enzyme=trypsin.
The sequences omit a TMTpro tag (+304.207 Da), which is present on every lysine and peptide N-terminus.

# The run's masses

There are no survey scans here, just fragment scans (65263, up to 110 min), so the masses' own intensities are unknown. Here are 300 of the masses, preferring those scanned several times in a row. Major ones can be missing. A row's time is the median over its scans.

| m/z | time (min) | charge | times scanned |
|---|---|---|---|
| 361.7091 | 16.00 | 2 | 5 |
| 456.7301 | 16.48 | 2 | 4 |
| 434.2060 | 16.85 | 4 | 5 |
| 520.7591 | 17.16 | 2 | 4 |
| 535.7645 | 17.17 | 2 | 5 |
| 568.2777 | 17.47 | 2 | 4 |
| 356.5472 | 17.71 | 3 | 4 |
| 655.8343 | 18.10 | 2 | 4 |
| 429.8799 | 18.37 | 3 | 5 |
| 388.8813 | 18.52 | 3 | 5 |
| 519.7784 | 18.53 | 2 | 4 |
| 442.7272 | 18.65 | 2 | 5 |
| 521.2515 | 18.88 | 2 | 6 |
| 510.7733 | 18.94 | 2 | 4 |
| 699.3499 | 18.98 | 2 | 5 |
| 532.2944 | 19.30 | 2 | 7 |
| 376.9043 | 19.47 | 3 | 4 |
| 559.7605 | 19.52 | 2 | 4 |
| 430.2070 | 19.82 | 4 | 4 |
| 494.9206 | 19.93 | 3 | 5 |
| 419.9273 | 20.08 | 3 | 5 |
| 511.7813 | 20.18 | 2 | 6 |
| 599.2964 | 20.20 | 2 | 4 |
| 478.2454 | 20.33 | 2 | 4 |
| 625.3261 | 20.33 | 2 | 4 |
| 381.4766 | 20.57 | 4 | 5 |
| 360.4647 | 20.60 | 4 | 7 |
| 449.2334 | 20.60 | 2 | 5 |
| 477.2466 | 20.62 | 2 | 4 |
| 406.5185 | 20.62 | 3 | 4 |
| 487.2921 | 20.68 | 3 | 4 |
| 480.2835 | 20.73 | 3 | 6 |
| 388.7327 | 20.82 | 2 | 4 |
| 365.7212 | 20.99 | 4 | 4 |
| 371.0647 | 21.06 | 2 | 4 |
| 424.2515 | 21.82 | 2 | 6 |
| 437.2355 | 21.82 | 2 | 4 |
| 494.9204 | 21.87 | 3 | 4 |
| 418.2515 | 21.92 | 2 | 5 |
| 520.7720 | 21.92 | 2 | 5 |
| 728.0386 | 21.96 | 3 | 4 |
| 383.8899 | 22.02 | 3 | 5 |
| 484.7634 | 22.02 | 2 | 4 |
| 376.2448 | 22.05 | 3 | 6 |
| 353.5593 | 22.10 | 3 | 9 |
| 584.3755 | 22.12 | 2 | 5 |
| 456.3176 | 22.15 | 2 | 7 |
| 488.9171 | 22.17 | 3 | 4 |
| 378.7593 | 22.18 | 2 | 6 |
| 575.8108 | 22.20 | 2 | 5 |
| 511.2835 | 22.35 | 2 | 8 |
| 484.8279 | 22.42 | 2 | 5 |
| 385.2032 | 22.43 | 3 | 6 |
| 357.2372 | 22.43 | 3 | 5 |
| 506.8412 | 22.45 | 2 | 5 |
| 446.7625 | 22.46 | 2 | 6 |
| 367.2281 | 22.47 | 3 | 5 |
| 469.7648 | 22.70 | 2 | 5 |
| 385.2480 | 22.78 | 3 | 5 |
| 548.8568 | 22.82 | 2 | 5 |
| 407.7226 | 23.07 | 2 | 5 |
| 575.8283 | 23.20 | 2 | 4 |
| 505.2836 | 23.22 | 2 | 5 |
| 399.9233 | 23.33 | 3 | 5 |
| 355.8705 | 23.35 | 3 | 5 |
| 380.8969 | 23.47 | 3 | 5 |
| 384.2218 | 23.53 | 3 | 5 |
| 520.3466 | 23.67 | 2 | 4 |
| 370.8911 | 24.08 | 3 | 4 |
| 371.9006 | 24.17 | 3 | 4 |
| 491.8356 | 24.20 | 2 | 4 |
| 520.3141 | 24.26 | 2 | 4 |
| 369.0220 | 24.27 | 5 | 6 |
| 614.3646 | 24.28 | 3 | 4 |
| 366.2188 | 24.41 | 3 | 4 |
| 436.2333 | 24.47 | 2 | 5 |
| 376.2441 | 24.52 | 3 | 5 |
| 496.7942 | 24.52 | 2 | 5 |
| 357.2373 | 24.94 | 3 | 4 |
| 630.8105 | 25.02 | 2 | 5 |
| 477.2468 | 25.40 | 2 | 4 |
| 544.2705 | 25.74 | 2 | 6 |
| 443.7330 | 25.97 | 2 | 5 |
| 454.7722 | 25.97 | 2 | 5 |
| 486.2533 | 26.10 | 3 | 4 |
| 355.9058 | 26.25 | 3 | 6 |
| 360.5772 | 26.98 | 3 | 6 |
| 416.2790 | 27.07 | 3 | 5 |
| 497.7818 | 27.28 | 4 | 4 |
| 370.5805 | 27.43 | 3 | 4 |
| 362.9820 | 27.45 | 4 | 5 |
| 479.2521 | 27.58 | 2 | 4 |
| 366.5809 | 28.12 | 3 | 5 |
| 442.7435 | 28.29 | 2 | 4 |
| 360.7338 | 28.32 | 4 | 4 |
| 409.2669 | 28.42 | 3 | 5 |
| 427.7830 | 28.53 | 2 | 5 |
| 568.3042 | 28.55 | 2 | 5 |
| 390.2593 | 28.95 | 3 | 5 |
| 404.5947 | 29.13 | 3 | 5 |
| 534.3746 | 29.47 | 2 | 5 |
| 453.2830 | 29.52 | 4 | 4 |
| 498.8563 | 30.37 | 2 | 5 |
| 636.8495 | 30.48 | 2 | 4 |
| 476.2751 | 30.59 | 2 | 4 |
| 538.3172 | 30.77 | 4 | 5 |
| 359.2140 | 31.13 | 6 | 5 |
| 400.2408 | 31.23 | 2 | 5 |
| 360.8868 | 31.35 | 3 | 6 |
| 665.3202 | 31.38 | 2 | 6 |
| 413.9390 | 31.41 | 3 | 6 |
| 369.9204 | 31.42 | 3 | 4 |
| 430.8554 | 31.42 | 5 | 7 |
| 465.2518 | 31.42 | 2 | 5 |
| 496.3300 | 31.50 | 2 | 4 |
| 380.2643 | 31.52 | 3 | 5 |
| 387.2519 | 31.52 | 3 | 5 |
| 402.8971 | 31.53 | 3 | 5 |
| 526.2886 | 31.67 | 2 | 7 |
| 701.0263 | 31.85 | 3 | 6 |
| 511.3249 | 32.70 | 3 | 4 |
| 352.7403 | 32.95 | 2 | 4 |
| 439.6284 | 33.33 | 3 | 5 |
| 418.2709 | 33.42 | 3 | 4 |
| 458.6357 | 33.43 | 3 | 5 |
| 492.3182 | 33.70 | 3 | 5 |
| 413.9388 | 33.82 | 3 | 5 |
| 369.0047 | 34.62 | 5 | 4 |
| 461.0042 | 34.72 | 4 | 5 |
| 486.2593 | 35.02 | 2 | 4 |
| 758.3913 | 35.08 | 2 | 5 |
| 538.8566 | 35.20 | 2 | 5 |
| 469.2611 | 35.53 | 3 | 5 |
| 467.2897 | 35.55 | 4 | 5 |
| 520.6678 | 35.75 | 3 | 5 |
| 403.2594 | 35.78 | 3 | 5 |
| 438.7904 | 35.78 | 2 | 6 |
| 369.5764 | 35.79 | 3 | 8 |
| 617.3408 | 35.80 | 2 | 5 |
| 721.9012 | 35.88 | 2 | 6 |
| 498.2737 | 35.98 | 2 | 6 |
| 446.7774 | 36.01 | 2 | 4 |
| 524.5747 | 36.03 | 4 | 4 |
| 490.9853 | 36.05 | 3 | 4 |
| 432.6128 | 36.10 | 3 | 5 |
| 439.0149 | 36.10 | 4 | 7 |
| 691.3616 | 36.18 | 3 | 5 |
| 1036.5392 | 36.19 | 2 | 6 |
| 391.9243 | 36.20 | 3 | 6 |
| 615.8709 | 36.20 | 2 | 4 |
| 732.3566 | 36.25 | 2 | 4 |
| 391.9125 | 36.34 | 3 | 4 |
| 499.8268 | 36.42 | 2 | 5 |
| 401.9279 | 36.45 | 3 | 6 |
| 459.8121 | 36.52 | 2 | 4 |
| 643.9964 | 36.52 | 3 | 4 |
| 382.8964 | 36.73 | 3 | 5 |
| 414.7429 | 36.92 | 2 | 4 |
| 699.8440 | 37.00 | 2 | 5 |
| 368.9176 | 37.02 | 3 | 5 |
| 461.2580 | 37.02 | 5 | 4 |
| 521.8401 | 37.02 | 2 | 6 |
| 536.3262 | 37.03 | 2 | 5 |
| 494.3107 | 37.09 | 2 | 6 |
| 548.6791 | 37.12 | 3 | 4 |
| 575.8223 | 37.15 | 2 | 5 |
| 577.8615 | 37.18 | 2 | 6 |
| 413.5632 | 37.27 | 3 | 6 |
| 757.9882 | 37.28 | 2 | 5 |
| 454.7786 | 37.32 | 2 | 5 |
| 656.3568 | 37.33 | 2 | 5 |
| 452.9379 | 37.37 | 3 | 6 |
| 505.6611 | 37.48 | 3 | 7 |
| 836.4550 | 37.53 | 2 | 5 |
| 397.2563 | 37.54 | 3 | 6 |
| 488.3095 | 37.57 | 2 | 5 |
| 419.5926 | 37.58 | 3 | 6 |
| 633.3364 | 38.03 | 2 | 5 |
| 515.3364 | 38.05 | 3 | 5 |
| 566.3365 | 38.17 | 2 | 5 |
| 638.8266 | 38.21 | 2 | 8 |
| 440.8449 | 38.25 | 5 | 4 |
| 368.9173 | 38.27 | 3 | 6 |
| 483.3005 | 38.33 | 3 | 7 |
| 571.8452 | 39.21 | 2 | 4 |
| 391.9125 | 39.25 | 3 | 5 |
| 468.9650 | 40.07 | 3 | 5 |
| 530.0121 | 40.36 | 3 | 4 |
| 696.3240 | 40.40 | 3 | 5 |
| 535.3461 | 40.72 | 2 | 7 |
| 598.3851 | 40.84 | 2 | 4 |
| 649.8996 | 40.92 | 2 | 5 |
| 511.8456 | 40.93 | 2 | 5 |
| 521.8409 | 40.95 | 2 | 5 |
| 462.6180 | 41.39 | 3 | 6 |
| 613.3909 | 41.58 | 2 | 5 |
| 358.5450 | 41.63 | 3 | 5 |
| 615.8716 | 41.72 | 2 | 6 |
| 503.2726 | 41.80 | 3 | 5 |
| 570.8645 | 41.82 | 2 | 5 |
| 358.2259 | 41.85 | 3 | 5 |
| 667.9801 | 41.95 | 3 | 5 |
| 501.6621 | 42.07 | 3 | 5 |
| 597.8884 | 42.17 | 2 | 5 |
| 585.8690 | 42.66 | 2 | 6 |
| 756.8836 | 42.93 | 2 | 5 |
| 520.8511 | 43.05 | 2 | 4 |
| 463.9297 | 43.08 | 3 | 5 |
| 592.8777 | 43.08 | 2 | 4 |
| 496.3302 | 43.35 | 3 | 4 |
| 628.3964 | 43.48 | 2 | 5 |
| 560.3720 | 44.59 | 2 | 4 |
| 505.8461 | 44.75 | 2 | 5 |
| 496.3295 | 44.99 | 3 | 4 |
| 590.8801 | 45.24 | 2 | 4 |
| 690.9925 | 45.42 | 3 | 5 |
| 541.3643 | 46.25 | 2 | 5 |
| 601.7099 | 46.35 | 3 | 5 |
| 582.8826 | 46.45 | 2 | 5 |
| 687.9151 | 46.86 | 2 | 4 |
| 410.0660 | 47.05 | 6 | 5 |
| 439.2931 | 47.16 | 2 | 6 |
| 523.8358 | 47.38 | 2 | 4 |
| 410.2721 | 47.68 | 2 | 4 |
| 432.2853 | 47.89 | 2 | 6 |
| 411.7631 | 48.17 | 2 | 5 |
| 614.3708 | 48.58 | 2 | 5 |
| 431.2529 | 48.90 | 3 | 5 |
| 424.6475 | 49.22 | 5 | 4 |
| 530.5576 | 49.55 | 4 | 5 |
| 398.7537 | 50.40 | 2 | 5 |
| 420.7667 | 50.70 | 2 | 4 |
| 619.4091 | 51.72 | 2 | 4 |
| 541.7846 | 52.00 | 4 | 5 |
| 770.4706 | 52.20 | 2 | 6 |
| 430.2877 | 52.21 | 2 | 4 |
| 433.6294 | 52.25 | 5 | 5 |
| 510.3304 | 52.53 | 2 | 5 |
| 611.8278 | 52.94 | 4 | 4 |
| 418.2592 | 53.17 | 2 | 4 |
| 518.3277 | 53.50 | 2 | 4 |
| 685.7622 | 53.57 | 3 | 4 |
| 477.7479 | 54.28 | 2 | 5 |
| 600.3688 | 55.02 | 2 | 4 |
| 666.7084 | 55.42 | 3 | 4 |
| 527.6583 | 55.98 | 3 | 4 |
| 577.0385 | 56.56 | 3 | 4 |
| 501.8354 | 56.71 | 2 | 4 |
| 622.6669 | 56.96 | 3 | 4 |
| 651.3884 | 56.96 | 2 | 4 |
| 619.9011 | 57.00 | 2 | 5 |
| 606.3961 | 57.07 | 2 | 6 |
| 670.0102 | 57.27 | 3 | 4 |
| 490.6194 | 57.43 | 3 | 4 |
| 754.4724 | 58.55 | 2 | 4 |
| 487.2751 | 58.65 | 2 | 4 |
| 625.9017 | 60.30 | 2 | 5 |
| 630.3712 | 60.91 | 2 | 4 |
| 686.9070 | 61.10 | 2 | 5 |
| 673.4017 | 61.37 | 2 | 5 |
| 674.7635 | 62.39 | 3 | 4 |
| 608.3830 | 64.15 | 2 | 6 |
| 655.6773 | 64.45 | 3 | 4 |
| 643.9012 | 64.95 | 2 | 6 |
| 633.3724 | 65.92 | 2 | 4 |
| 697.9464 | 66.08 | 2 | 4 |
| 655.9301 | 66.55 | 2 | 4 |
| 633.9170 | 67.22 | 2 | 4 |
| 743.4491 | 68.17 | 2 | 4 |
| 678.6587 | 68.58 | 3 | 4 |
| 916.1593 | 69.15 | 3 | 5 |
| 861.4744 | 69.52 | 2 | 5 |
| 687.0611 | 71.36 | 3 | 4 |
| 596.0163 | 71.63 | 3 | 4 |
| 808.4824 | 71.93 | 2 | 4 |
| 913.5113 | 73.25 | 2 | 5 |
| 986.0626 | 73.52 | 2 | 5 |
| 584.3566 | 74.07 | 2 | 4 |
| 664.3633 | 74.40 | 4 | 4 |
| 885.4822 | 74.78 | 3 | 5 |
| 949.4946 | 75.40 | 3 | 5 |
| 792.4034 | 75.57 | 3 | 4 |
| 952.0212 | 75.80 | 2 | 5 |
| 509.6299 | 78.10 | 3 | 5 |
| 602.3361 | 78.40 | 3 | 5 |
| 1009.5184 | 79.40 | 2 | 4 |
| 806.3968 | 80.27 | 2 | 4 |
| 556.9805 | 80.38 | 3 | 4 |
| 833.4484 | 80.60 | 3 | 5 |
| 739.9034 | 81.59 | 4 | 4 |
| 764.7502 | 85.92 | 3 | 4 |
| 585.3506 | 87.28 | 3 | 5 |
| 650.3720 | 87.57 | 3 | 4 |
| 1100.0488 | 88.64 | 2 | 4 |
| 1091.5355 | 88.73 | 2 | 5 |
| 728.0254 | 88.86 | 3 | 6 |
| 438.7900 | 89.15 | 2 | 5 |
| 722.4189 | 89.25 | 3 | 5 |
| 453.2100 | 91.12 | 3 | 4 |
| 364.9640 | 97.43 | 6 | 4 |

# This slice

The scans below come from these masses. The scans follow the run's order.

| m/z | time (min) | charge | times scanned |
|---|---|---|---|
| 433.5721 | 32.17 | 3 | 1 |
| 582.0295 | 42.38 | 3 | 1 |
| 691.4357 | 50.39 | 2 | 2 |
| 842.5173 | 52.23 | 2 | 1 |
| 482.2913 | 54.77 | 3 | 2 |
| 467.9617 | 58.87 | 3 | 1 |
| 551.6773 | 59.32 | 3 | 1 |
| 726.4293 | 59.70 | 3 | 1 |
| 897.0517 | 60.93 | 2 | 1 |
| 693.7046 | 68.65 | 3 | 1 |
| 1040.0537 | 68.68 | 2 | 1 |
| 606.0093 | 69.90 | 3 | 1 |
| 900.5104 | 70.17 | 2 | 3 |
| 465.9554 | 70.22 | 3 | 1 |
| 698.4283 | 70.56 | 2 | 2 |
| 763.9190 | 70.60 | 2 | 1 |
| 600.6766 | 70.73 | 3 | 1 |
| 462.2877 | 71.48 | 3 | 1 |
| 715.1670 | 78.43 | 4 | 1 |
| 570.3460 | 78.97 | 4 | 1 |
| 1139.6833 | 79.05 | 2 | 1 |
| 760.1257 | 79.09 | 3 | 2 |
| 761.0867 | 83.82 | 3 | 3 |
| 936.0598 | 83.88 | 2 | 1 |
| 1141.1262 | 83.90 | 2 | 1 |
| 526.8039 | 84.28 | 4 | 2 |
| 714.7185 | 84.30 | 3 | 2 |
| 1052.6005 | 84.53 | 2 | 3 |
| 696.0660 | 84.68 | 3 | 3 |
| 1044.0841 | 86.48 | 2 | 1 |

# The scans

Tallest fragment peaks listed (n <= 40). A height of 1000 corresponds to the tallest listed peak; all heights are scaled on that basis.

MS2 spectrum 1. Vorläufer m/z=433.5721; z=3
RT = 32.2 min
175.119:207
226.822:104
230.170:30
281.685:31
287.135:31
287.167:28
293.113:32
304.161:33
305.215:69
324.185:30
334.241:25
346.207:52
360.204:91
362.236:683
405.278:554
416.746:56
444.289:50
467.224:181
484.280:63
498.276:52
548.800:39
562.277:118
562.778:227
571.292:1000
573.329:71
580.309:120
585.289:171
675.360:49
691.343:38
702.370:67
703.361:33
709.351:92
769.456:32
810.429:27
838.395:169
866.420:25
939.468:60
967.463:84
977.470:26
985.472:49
Putative IDs:
- REEEYLR (confidence 0.95)
Ion assignments: y1 (175.119), b2-NH3++ (287.167), intact tag (305.215), b3++ (360.204), b2-NH3 (573.329), y4 (580.309), y5-H2O (691.343), b3-NH3 (702.370), y5 (709.351), y6 (838.395)

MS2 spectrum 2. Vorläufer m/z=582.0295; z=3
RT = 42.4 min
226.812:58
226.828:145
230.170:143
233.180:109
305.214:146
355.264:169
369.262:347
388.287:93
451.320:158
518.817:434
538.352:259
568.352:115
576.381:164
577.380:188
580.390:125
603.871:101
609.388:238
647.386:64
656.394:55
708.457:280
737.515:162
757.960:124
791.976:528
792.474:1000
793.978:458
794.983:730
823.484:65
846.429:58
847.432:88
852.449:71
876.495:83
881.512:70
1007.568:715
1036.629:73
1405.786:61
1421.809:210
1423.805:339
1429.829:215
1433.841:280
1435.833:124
Putative IDs:
- KPSDVASK (confidence 0.99)
Ion assignments: intact tag (305.214), b1++ (369.262), y1 (451.320), b4++ (518.817), y2 (538.352), b5++ (568.352), b6++ (603.871), y3 (609.388), b7++ (647.386), y4 (708.457), b1 (737.515), y5 (823.484), y7 (1007.568), b4 (1036.629)

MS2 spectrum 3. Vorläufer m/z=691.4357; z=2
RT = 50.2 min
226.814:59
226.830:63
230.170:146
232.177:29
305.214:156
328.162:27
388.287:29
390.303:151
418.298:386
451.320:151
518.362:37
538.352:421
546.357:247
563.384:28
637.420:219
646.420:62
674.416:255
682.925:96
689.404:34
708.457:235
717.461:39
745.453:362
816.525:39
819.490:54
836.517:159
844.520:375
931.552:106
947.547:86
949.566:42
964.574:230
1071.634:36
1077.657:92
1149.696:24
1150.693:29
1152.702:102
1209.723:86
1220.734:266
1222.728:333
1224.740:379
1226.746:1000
Putative IDs:
- LQQAVSK (confidence 0.99)
Ion assignments: intact tag (305.214), int(QQA) (328.162), a1 (390.303), b1 (418.298), y1 (451.320), a2 (518.362), y2 (538.352), b2 (546.357), y3 (637.420), a3 (646.420), b3 (674.416), prec-NH3++ (682.925), y4 (708.457), a4 (717.461), b4 (745.453), a5 (816.525), y5-NH3 (819.490), y5 (836.517), b5 (844.520), b6 (931.552), y6-NH3 (947.547), y6 (964.574)

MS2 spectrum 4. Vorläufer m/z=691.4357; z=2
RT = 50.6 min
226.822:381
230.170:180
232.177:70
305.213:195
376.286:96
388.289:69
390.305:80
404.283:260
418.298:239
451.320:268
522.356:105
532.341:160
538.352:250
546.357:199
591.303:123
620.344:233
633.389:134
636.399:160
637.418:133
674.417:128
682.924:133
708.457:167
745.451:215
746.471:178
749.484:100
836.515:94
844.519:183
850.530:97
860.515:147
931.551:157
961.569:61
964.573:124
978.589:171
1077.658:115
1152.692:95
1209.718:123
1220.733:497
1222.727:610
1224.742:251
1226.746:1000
Same precursor as scan 3 and at about the same time. The peaks in common include scan 3's b5, b6, y1, y2, y3, y4, y5 and y6.
Putative IDs:
- LQQAVSK (confidence 0.99)
Ion assignments: intact tag (305.213), a1 (390.305), b1 (418.298), y1 (451.320), y2 (538.352), b2 (546.357), y3 (637.418), b3 (674.417), prec-NH3++ (682.924), y4 (708.457), b4 (745.451), y5 (836.515), b5 (844.519), b6 (931.551), y6 (964.573)

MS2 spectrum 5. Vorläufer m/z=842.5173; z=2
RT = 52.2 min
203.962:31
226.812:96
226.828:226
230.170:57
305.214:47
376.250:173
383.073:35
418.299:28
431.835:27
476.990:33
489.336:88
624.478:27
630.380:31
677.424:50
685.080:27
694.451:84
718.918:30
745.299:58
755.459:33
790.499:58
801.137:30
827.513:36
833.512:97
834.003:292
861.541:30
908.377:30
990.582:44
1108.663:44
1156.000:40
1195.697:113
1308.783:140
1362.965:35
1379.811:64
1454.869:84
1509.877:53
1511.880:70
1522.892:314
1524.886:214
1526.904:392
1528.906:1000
Putative IDs:
- AISTIAESKR (confidence 0.99)
Ion assignments: intact tag (305.214), b1 (376.250), b2 (489.336), b4 (677.424), y3 (694.451), b9++ (755.459), b5 (790.499), prec-H2O++ (833.512), prec-NH3++ (834.003), b6 (861.541), b7 (990.582), y7 (1108.663), y8 (1195.697), y9 (1308.783)

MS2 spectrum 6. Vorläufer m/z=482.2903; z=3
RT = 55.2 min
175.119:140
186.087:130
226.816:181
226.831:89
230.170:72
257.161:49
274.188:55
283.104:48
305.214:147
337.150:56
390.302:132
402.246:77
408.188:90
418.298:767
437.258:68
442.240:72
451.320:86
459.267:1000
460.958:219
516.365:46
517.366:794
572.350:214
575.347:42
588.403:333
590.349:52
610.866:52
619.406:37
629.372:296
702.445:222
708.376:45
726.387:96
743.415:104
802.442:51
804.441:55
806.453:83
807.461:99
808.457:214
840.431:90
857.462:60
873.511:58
Putative IDs:
- LVANNGLGQVR (confidence 0.99)
Ion assignments: y1 (175.119), int(AN) (186.087), y2-NH3 (257.161), y2 (274.188), intact tag (305.214), a1 (390.302), y3 (402.246), b1 (418.298), y4-NH3 (442.240), y4 (459.267), b2 (517.366), y5 (572.350), b3 (588.403), y6 (629.372), b4 (702.445), y7-NH3 (726.387), y7 (743.415), y8-NH3 (840.431), y8 (857.462), b6 (873.511)

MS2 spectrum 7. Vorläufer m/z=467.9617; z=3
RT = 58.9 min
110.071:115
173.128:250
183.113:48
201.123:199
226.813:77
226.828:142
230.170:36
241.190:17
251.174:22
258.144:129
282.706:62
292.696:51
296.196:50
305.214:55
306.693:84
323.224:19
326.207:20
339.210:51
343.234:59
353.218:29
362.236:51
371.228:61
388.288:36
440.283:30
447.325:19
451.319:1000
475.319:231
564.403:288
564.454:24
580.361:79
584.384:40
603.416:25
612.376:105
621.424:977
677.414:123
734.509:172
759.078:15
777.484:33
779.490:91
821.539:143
Putative IDs:
- GLHLPEK (confidence 0.99)
Ion assignments: immonium H (110.071), intact tag (305.214), b3++ (306.693), y3++ (339.210), b1 (362.236), a2 (447.325), y1 (451.319), b2 (475.319), y2 (580.361), a3 (584.384), b3 (612.376), y3 (677.414)

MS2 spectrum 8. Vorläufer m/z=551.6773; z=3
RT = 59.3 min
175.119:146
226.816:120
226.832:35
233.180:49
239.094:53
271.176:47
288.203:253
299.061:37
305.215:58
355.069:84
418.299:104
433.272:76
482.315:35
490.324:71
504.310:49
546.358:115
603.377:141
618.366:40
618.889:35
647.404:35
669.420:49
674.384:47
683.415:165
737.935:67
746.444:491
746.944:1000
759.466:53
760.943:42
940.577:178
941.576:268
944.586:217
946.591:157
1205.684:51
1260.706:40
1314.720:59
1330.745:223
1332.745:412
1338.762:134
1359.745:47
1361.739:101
Putative IDs:
- IKEISGELR (confidence 0.95)
Ion assignments: y1 (175.119), y2-NH3 (271.176), y2 (288.203), intact tag (305.215), b1 (418.299), b3++ (490.324), y8++ (618.366), b6++ (618.889), y6 (674.384), b7++ (683.415)

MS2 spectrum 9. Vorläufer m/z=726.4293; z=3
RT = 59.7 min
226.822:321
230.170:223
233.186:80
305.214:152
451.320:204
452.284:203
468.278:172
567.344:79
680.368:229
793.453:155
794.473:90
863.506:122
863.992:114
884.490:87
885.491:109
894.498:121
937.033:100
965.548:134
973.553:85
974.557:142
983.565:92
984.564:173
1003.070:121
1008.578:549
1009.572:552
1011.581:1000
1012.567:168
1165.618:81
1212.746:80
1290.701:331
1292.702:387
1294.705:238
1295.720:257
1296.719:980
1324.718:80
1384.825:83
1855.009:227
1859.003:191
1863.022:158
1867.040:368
Putative IDs:
- FGGNLTAAEEKK (confidence 0.99)
Ion assignments: intact tag (305.214), y1 (451.320), b1 (452.284), b4 (680.368), b5 (793.453), y11++ (863.506), b11++ (863.992), b6 (894.498), b7 (965.548), b9 (1165.618), y5 (1212.746), y7 (1384.825)

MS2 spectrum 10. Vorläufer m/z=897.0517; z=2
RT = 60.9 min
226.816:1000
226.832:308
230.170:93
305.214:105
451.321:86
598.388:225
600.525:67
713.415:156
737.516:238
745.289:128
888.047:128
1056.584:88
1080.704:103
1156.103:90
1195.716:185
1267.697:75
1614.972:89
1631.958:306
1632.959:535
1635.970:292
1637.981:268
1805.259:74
Putative IDs:
- KTLEDFK (confidence 0.98)
Ion assignments: intact tag (305.214), y1 (451.321), y2 (598.388), y3 (713.415), b1 (737.516), prec-H2O++ (888.047), y6 (1056.584), b5 (1195.716)

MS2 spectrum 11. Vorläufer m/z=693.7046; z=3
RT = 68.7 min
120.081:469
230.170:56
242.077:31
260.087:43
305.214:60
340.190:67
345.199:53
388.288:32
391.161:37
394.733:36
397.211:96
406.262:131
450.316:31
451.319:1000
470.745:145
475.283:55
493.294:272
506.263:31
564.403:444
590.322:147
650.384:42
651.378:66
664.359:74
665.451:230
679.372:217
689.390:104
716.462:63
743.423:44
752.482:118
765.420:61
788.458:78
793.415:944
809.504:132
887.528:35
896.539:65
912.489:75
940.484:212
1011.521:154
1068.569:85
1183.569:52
Putative IDs:
- TSWNFAGDSGSTIK (confidence 0.99)
Ion assignments: immonium F (120.081), int(GDS-H2O) (242.077), int(GDS) (260.087), intact tag (305.214), int(FAGD) (391.161), b1 (406.262), y1 (451.319), b2-H2O (475.283), b2 (493.294), y2 (564.403), a3 (651.378), y3 (665.451), b3 (679.372), y4 (752.482), a4 (765.420), b4 (793.415), y5 (809.504), y6 (896.539), a5 (912.489), b5 (940.484), b6 (1011.521), b8 (1183.569)
Probable co-eluting peptide: GNNVVVLGTQWGDEGKGK, 4+, precursor 693.40. Ions: b3 (590.322), b4 (689.390), b5 (788.458), b6 (887.528)

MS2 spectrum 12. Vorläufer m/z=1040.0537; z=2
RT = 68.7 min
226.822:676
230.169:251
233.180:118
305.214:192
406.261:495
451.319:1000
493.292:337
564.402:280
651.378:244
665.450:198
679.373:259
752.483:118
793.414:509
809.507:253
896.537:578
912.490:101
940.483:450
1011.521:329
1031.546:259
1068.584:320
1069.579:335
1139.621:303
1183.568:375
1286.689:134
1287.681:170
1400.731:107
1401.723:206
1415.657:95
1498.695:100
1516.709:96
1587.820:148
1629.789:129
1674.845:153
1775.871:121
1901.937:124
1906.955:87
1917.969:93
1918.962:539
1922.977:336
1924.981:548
Same neutral mass as scan 11, in a different charge state and at about the same time. The peaks in common include that scan's b6, b8, y1, y2, y3, y4, y5 and y6.
Putative IDs:
- TSWNFAGDSGSTIK (confidence 0.99)
Ion assignments: intact tag (305.214), b1 (406.261), y1 (451.319), b2 (493.292), y2 (564.402), a3 (651.378), y3 (665.450), b3 (679.373), y4 (752.483), b4 (793.414), y5 (809.507), y6 (896.537), a5 (912.490), b5 (940.483), b6 (1011.521), prec-NH3++ (1031.546), y8 (1068.584), y8 M+1 (1069.579), y9 (1139.621), b8 (1183.568), y10 (1286.689), y11 (1400.731)

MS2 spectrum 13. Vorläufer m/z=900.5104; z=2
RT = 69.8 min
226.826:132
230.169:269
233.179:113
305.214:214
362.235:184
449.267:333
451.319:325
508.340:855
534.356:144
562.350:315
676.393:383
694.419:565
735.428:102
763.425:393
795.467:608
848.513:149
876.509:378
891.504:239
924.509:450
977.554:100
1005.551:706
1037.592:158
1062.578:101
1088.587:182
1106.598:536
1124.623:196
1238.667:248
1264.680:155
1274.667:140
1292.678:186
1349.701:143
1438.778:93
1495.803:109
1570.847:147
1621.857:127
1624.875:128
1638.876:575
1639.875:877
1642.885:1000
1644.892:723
Putative IDs:
- GSINSLETWGK (confidence 0.99)
Ion assignments: intact tag (305.214), b1 (362.235), b2 (449.267), y1 (451.319), y2 (508.340), a3 (534.356), b3 (562.350), b4 (676.393), y3 (694.419), a5 (735.428), b5 (763.425), y4 (795.467), a6 (848.513), b6 (876.509), prec-H2O++ (891.504), y5 (924.509), a7 (977.554), b7 (1005.551), y6 (1037.592), b8-H2O (1088.587), b8 (1106.598), y7 (1124.623), y8 (1238.667), a9 (1264.680), b9-H2O (1274.667), b9 (1292.678), b10 (1349.701), y10 (1438.778)

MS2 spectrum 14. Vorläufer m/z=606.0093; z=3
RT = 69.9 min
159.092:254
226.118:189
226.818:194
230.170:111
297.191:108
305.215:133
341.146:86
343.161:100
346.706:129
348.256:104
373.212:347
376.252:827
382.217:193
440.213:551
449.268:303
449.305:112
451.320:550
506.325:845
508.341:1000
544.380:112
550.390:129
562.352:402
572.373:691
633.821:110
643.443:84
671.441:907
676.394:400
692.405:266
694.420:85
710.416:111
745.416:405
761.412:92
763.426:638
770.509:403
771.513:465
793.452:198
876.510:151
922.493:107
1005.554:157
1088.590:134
Compared with scan 13, the neutral mass is about 16.00 Da heavier. Shared peaks include that scan's b2, b3, b4, b5, b6, b7, y1 and y2. Shifted by that mass: scan 13's y3 to 710.416.
Putative IDs:
- GSINSLETW[Oxidation]GK (confidence 0.75)
- something else (confidence 0.25)
Ion assignments: immonium W (159.092), intact tag (305.215), b2 (449.268), y1 (451.320), y2 (508.341), b3 (562.352), b4 (676.394), y3-H2O (692.405), y3 (710.416), b5-H2O (745.416), b5 (763.426), y4-H2O (793.452), b6 (876.510), y5-H2O (922.493), b7 (1005.554), b8-H2O (1088.590)

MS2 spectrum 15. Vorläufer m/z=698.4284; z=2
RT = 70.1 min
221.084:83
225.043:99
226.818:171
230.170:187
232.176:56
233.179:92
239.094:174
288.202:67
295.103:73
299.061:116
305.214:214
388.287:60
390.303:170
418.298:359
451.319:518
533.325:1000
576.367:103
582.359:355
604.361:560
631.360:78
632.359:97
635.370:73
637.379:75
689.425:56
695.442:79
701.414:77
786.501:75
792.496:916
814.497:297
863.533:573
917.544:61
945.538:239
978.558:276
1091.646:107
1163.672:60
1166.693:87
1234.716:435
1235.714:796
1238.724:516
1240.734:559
Putative IDs:
- LDAPLMK (confidence 0.99)
Ion assignments: intact tag (305.214), a1 (390.303), b1 (418.298), y1 (451.319), b2 (533.325), a3 (576.367), y2 (582.359), b3 (604.361), prec-H2O++ (689.425), y3 (695.442), b4 (701.414), a5 (786.501), y4 (792.496), b5 (814.497), y5 (863.533), a6 (917.544), b6 (945.538), y6 (978.558)

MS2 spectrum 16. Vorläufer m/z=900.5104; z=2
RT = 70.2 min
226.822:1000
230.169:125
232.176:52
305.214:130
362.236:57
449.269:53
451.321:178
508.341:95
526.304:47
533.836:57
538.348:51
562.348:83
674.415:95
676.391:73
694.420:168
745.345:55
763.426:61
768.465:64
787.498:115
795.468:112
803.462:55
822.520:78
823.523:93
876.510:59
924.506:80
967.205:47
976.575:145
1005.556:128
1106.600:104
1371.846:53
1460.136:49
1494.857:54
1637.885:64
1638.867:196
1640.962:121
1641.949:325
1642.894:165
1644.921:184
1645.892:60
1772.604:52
The same precursor as scan 13 and at about the same time. Shared peaks include scan 13's b6, b7, b8, y1, y2, y3, y4 and y5.
Putative IDs:
- GSINSLETWGK (confidence 0.99)
Ion assignments: intact tag (305.214), b1 (362.236), b2 (449.269), y1 (451.321), y2 (508.341), b3 (562.348), b4 (676.391), y3 (694.420), b5 (763.426), y4 (795.468), b6 (876.510), y5 (924.506), b7 (1005.556), b8 (1106.600)

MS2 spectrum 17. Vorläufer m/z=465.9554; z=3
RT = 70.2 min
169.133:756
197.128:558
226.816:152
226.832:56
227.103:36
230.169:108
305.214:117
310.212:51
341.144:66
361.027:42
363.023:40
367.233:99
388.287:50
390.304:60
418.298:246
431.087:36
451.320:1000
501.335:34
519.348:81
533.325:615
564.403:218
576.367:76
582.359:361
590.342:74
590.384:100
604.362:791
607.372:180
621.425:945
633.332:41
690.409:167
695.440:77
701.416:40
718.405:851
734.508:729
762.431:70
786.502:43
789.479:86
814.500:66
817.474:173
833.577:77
Same neutral mass as scan 15, in a different charge state and at about the same time. The peaks in common include scan 15's b1, b2, b3, b4, b5, y1, y2 and y3.
Putative IDs:
- LDAPLMK (confidence 0.98)
Ion assignments: intact tag (305.214), a1 (390.304), b1 (418.298), y1 (451.320), b2 (533.325), a3 (576.367), y2 (582.359), b3 (604.362), y3 (695.440), b4 (701.416), a5 (786.502), b5 (814.500)

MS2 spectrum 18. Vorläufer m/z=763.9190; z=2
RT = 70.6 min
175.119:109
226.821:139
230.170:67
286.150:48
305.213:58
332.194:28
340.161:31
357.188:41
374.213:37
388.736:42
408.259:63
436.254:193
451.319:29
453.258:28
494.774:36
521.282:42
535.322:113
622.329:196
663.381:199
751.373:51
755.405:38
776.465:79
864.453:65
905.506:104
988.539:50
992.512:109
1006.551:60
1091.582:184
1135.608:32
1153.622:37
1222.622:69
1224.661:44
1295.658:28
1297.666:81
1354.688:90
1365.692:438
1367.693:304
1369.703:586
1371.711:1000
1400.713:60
Putative IDs:
- MVQLETFAQR (confidence 0.99)
Ion assignments: y1 (175.119), y2-NH3 (286.150), intact tag (305.213), y3-NH3 (357.188), y3 (374.213), a1 (408.259), b1 (436.254), y4 (521.282), b2 (535.322), y5 (622.329), b3 (663.381), y6 (751.373), prec-NH3++ (755.405), b4 (776.465), y7 (864.453), b5 (905.506), b6-H2O (988.539), y8 (992.512), b6 (1006.551), y9 (1091.582), b7-H2O (1135.608), b7 (1153.622), b8 (1224.661)

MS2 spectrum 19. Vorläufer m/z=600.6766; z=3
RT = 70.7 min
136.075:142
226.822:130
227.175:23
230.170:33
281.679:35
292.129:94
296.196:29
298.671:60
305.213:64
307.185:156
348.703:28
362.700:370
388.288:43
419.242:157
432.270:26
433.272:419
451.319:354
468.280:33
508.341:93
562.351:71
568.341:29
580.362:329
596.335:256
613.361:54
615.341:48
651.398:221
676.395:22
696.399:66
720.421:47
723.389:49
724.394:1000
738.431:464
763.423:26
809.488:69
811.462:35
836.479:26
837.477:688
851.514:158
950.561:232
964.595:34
Same neutral mass as scan 13, in a different charge state. The peaks in common include that scan's b3, b4, b5, y1 and y2.
Putative IDs:
- GSINSLETWGK (confidence 0.90)
Ion assignments: intact tag (305.213), y1 (451.319), y2 (508.341), b3 (562.351), b4 (676.395), b5 (763.423)

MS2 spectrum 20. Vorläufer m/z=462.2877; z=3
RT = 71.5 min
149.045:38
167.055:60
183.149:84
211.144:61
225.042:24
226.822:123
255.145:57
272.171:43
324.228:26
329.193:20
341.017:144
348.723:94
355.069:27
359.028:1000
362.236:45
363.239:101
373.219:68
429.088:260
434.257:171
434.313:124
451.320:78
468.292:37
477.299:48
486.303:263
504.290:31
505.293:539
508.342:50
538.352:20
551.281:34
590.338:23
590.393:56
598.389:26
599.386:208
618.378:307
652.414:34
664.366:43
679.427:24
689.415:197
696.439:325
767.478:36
Putative IDs:
- EAIAPLLTPR (confidence 0.99)
Ion assignments: int(PL-CO) (183.149), int(PL) (211.144), y2-NH3 (255.145), y2 (272.171), int(PLL) (324.228), y6++ (348.723), y3 (373.219), b1 (434.257), y4-H2O (468.292), a2 (477.299), y4 (486.303), b2 (505.293), y5 (599.386), b3 (618.378), b4 (689.415), y6 (696.439), y7 (767.478)

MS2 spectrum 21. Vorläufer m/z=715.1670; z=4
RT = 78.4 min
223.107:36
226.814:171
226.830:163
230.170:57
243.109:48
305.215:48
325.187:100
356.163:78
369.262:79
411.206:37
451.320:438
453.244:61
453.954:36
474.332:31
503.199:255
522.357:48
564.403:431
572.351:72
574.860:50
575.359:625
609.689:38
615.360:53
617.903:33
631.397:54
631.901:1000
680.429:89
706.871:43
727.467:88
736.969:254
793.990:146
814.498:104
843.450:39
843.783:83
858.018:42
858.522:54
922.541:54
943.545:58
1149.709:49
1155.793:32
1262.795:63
Putative IDs:
- KPLSDIPLNQEAESYLK (confidence 0.99)
Ion assignments: int(NQ) (243.109), intact tag (305.215), int(PLN) (325.187), b1++ (369.262), y1 (451.320), int(PLNQ) (453.244), b3++ (474.332), y2 (564.403), b5++ (575.359), b6++ (631.901), b7++ (680.429), y3 (727.467), b8++ (736.969), b9++ (793.990), y4 (814.498), b10++ (858.018), b10++ M+1 (858.522), b11++ (922.541), y5 (943.545), b5 (1149.709), b6 (1262.795)

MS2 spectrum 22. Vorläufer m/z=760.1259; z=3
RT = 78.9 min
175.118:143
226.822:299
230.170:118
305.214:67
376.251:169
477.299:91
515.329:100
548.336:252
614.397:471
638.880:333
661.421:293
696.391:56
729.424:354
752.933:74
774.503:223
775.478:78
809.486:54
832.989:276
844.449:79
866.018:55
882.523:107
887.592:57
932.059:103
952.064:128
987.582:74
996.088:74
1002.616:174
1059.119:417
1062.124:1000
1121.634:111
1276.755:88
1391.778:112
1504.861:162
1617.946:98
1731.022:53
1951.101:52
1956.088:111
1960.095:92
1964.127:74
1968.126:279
Putative IDs:
- ATALILDKDDVVQLR (confidence 0.99)
Ion assignments: y1 (175.118), intact tag (305.214), b1 (376.251), b2 (477.299), y4 (515.329), b3 (548.336), y5 (614.397), y8++ (638.880), b4 (661.421), y9++ (696.391), y6 (729.424), y10++ (752.933), b5 (774.503), b9++ (775.478), y11++ (809.486), b10++ (832.989), y7 (844.449), y12++ (866.018), b11++ (882.523), b6 (887.592), b12++ (932.059), y14++ (952.064), b13-NH3++ (987.582), b13++ (996.088), b7 (1002.616), y8 (1276.755), y9 (1391.778), y10 (1504.861), y11 (1617.946), y12 (1731.022)

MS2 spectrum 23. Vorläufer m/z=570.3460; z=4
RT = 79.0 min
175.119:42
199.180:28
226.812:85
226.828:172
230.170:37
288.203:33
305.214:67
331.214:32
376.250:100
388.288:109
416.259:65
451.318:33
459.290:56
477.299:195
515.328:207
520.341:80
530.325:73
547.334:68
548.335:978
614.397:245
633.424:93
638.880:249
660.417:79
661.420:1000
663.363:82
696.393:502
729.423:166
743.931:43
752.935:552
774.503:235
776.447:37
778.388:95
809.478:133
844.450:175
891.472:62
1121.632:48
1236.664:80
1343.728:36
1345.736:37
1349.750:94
The same neutral mass as scan 22, at another charge and at about the same time. Recurring here: that scan's y4, y5, y6, y7, y8++, y9++, y10++ and y11++.
Putative IDs:
- ATALILDKDDVVQLR (confidence 0.99)
Ion assignments: y1 (175.119), y2 (288.203), intact tag (305.214), b1 (376.250), y3 (416.259), b2-H2O (459.290), b2 (477.299), y4 (515.328), a3 (520.341), b3-H2O (530.325), b3 (548.335), y5 (614.397), a4 (633.424), y8++ (638.880), b4 (661.420), int(DKD) (663.363), y9++ (696.393), y6 (729.423), y10-H2O++ (743.931), y10++ (752.935), b5 (774.503), int(LDKD) (776.447), int(DKDD) (778.388), y11++ (809.478), y7 (844.450)

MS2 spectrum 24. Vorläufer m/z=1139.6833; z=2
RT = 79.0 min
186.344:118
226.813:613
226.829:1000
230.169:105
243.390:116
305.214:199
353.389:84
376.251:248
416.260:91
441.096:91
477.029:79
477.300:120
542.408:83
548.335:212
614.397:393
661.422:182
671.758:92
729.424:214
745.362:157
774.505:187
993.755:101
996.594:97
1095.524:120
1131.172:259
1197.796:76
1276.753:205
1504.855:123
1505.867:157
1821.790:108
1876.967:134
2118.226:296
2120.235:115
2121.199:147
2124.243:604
Same neutral mass as scan 23, in a different charge state and at about the same time. The peaks in common include that scan's b1, b2, b3, b4, b5, y3, y5 and y6.
Putative IDs:
- ATALILDKDDVVQLR (confidence 0.99)
Ion assignments: intact tag (305.214), b1 (376.251), y3 (416.260), b2 (477.300), b3 (548.335), y5 (614.397), b4 (661.422), y6 (729.424), b5 (774.505), prec-NH3++ (1131.172), y8 (1276.753), y10 (1504.855), y10 M+1 (1505.867)

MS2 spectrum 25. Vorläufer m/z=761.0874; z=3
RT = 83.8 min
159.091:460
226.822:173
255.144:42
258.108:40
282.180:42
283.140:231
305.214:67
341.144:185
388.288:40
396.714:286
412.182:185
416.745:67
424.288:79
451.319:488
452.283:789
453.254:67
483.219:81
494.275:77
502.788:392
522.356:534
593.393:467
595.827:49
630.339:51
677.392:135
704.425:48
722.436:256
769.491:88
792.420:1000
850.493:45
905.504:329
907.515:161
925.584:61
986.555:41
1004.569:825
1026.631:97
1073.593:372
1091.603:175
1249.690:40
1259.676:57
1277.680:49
Putative IDs:
- FPQDIVSWPGQEAAK (confidence 0.99)
Ion assignments: immonium W (159.091), int(QE) (258.108), int(PGQ) (283.140), intact tag (305.214), int(PQD) (341.144), int(PGQE) (412.182), y5-H2O++ (416.745), a1 (424.288), y1 (451.319), b1 (452.283), int(PGQEA) (483.219), y7-NH3++ (494.275), y7++ (502.788), y2 (522.356), y3 (593.393), y8++ (595.827), y9-H2O++ (630.339), b3 (677.392), y4-H2O (704.425), y4 (722.436), b4 (792.420), y5 (850.493), b5 (905.504), y6 (907.515), b6-H2O (986.555), b6 (1004.569), b7-H2O (1073.593), b7 (1091.603), a8 (1249.690), b8-H2O (1259.676), b8 (1277.680)

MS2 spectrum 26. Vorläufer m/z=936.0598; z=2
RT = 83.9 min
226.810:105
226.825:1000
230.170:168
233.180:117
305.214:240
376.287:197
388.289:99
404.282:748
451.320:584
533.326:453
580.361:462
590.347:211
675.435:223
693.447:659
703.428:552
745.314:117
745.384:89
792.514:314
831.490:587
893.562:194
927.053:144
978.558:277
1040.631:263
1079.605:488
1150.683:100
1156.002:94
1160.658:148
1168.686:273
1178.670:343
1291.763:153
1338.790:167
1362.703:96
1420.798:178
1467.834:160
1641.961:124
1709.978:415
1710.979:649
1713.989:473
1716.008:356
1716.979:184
Putative IDs:
- VEGLQFTVLEK (confidence 0.99)
Ion assignments: intact tag (305.214), a1 (376.287), b1 (404.282), y1 (451.320), b2 (533.326), y2 (580.361), b3 (590.347), y3-H2O (675.435), y3 (693.447), b4 (703.428), y4 (792.514), b5 (831.490), y5 (893.562), prec-H2O++ (927.053), b6 (978.558), y6 (1040.631), b7 (1079.605), y7-H2O (1150.683), b8-H2O (1160.658), y7 (1168.686), b8 (1178.670), b9 (1291.763), y9 (1338.790), b10 (1420.798), y10 (1467.834)

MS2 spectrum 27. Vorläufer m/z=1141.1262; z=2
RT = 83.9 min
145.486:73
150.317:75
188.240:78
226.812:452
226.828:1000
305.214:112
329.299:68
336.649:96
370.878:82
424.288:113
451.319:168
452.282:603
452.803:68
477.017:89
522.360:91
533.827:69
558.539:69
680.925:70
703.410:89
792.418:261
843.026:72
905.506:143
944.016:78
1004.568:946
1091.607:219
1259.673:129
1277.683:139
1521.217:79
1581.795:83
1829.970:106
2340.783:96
The same neutral mass as scan 25, at another charge and at about the same time. Shared peaks include that scan's b1, b4, b5, b6, b7, b8, y1 and y2.
Putative IDs:
- FPQDIVSWPGQEAAK (confidence 0.99)
Ion assignments: intact tag (305.214), a1 (424.288), y1 (451.319), b1 (452.282), y2 (522.360), b4 (792.418), b5 (905.506), b6 (1004.568), b7 (1091.607), b8-H2O (1259.673), b8 (1277.683), y14 (1829.970)

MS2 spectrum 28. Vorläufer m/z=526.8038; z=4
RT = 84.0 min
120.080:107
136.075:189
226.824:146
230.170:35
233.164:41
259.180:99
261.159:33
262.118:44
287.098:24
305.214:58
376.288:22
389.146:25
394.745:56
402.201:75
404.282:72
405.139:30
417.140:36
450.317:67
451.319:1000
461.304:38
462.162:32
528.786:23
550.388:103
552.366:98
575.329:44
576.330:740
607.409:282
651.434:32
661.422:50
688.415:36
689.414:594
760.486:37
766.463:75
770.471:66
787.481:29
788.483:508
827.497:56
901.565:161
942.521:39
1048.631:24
Putative IDs:
- VGDIVIFNDGYGVK (confidence 0.99)
Ion assignments: immonium F (120.080), immonium Y (136.075), int(IF-CO) (233.164), int(IF) (261.159), int(FN) (262.118), int(NDG) (287.098), intact tag (305.214), a1 (376.288), b1 (404.282), y1 (451.319), b2 (461.304), y7++ (528.786), y2 (550.388), b3 (576.330), y3 (607.409), a4 (661.422), b4 (689.414), a5 (760.486), y4 (770.471), b5 (788.483), y5 (827.497), b6 (901.565), y6 (942.521), b7 (1048.631)

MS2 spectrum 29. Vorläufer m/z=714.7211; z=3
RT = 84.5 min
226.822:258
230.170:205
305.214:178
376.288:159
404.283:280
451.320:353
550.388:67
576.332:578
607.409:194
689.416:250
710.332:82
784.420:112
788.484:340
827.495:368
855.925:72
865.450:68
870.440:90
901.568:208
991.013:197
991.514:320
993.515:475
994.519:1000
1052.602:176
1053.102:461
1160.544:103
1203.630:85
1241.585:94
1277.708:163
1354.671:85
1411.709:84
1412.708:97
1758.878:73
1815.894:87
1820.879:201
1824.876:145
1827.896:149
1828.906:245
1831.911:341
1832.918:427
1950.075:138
Against scan 28, this peptide measures about 37.96 Da heavier. Recurring here: scan 28's b3, b4, b5, b6, y1, y2, y3 and y5.
Putative IDs:
- VGDIVIFNDGYGVK with a potassium ion in place of a proton (+37.956 Da) (unlocalised) (confidence 0.90)
Ion assignments: intact tag (305.214), a1 (376.288), b1 (404.283), y1 (451.320), y2 (550.388), b3 (576.332), y3 (607.409), b4 (689.416), b5 (788.484), y5 (827.495), b6 (901.568), y8 (1241.585), y9 (1354.671)

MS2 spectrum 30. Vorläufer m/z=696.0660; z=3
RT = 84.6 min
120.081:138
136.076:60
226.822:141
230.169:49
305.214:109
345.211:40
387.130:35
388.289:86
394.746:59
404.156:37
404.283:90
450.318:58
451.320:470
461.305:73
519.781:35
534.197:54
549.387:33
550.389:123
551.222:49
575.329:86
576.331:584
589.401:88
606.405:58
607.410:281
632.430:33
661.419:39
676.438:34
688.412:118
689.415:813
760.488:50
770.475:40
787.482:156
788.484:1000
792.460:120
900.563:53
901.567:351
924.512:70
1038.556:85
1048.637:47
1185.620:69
Against scan 28, this peptide measures about 18.01 Da lighter. The peaks in common include scan 28's b4, b5, b6, b7, y1, y2, y3 and y4. Moved by the same mass, divided by the ion's charge: scan 28's y6 to 924.512, y7++ to 519.781.
Putative IDs:
- VGDIVIFND[Dehydrated]GYGVK (confidence 0.85)
- something else (confidence 0.15)
Ion assignments: immonium F (120.081), immonium Y (136.076), intact tag (305.214), b1 (404.283), y1 (451.320), b2 (461.305), y7++ (519.781), y2 (550.389), b3 (576.331), y3-H2O (589.401), y3 (607.410), a4 (661.419), b4 (689.415), a5 (760.488), y4 (770.475), b5 (788.484), b6 (901.567), y6 (924.512), y7 (1038.556), b7 (1048.637), y8 (1185.620)

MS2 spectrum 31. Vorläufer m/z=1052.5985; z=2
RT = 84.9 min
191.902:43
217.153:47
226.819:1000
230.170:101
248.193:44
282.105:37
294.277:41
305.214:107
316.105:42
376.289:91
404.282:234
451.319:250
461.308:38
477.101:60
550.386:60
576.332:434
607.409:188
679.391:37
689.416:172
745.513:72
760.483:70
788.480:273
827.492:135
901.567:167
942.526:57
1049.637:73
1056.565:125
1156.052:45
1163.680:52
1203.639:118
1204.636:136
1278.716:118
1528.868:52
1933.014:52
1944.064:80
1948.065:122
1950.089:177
The same neutral mass as scan 28, in a different charge state. The peaks in common include scan 28's b4, b5, b6, y1, y2, y3, y5 and y6.
Putative IDs:
- VGDIVIFNDGYGVK (confidence 0.99)
Ion assignments: intact tag (305.214), a1 (376.289), b1 (404.282), y1 (451.319), b2 (461.308), y2 (550.386), b3 (576.332), y3 (607.409), b4 (689.416), a5 (760.483), b5 (788.480), y5 (827.492), b6 (901.567), y6 (942.526), y7 (1056.565), y8 (1203.639), y8 M+1 (1204.636), y11 (1528.868)

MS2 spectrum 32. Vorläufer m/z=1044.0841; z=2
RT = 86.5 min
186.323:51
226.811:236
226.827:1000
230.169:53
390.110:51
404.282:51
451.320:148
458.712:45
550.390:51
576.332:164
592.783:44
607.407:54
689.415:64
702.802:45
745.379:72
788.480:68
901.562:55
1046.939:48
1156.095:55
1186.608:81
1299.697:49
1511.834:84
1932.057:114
Relative to scan 31, the neutral mass is about 17.03 Da lighter. Recurring here: scan 31's b1, b3, b4, b5, b6, y1, y2 and y3. Shifted by that mass: scan 31's y8 to 1186.608, y11 to 1511.834.
Putative IDs:
- VGDIVIFN[Ammonia-loss]DGYGVK (confidence 0.70)
- something else (confidence 0.30)
Ion assignments: b1 (404.282), y1 (451.320), y2 (550.390), b3 (576.332), y3 (607.407), b4 (689.415), b5 (788.480), b6 (901.562), y8 (1186.608), y9 (1299.697), y11 (1511.834)

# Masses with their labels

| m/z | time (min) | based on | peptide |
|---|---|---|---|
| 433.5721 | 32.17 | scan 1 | REEEYLR |
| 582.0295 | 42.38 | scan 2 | KPSDVASK |
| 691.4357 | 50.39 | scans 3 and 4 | LQQAVSK |
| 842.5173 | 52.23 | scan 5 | AISTIAESKR |
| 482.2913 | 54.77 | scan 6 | LVANNGLGQVR |
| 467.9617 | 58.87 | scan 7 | GLHLPEK |
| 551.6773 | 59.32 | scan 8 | IKEISGELR |
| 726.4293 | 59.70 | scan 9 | FGGNLTAAEEKK |
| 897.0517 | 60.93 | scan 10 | KTLEDFK |
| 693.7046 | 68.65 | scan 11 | TSWNFAGDSGSTIK |
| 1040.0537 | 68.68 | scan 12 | TSWNFAGDSGSTIK |
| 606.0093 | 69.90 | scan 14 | GSINSLETW[Oxidation]GK (uncertain) |
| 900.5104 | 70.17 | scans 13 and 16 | GSINSLETWGK |
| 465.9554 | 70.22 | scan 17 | LDAPLMK |
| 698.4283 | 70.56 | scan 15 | LDAPLMK |
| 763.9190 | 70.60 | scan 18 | MVQLETFAQR |
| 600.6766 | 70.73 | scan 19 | GSINSLETWGK |
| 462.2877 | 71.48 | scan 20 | EAIAPLLTPR |
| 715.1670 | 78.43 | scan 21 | KPLSDIPLNQEAESYLK |
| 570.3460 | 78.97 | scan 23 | ATALILDKDDVVQLR |
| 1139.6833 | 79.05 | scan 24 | ATALILDKDDVVQLR |
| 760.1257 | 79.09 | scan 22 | ATALILDKDDVVQLR |
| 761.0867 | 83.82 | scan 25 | FPQDIVSWPGQEAAK |
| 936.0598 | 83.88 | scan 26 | VEGLQFTVLEK |
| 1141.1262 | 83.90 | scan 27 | FPQDIVSWPGQEAAK |
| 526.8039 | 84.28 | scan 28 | VGDIVIFNDGYGVK |
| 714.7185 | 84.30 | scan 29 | VGDIVIFNDGYGVK and a potassium ion in place of a proton (+37.956 Da), position not fixed by the fragments |
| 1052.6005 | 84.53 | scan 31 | VGDIVIFNDGYGVK |
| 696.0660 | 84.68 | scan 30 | VGDIVIFND[Dehydrated]GYGVK |
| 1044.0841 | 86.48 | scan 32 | VGDIVIFN[Ammonia-loss]DGYGVK (uncertain) |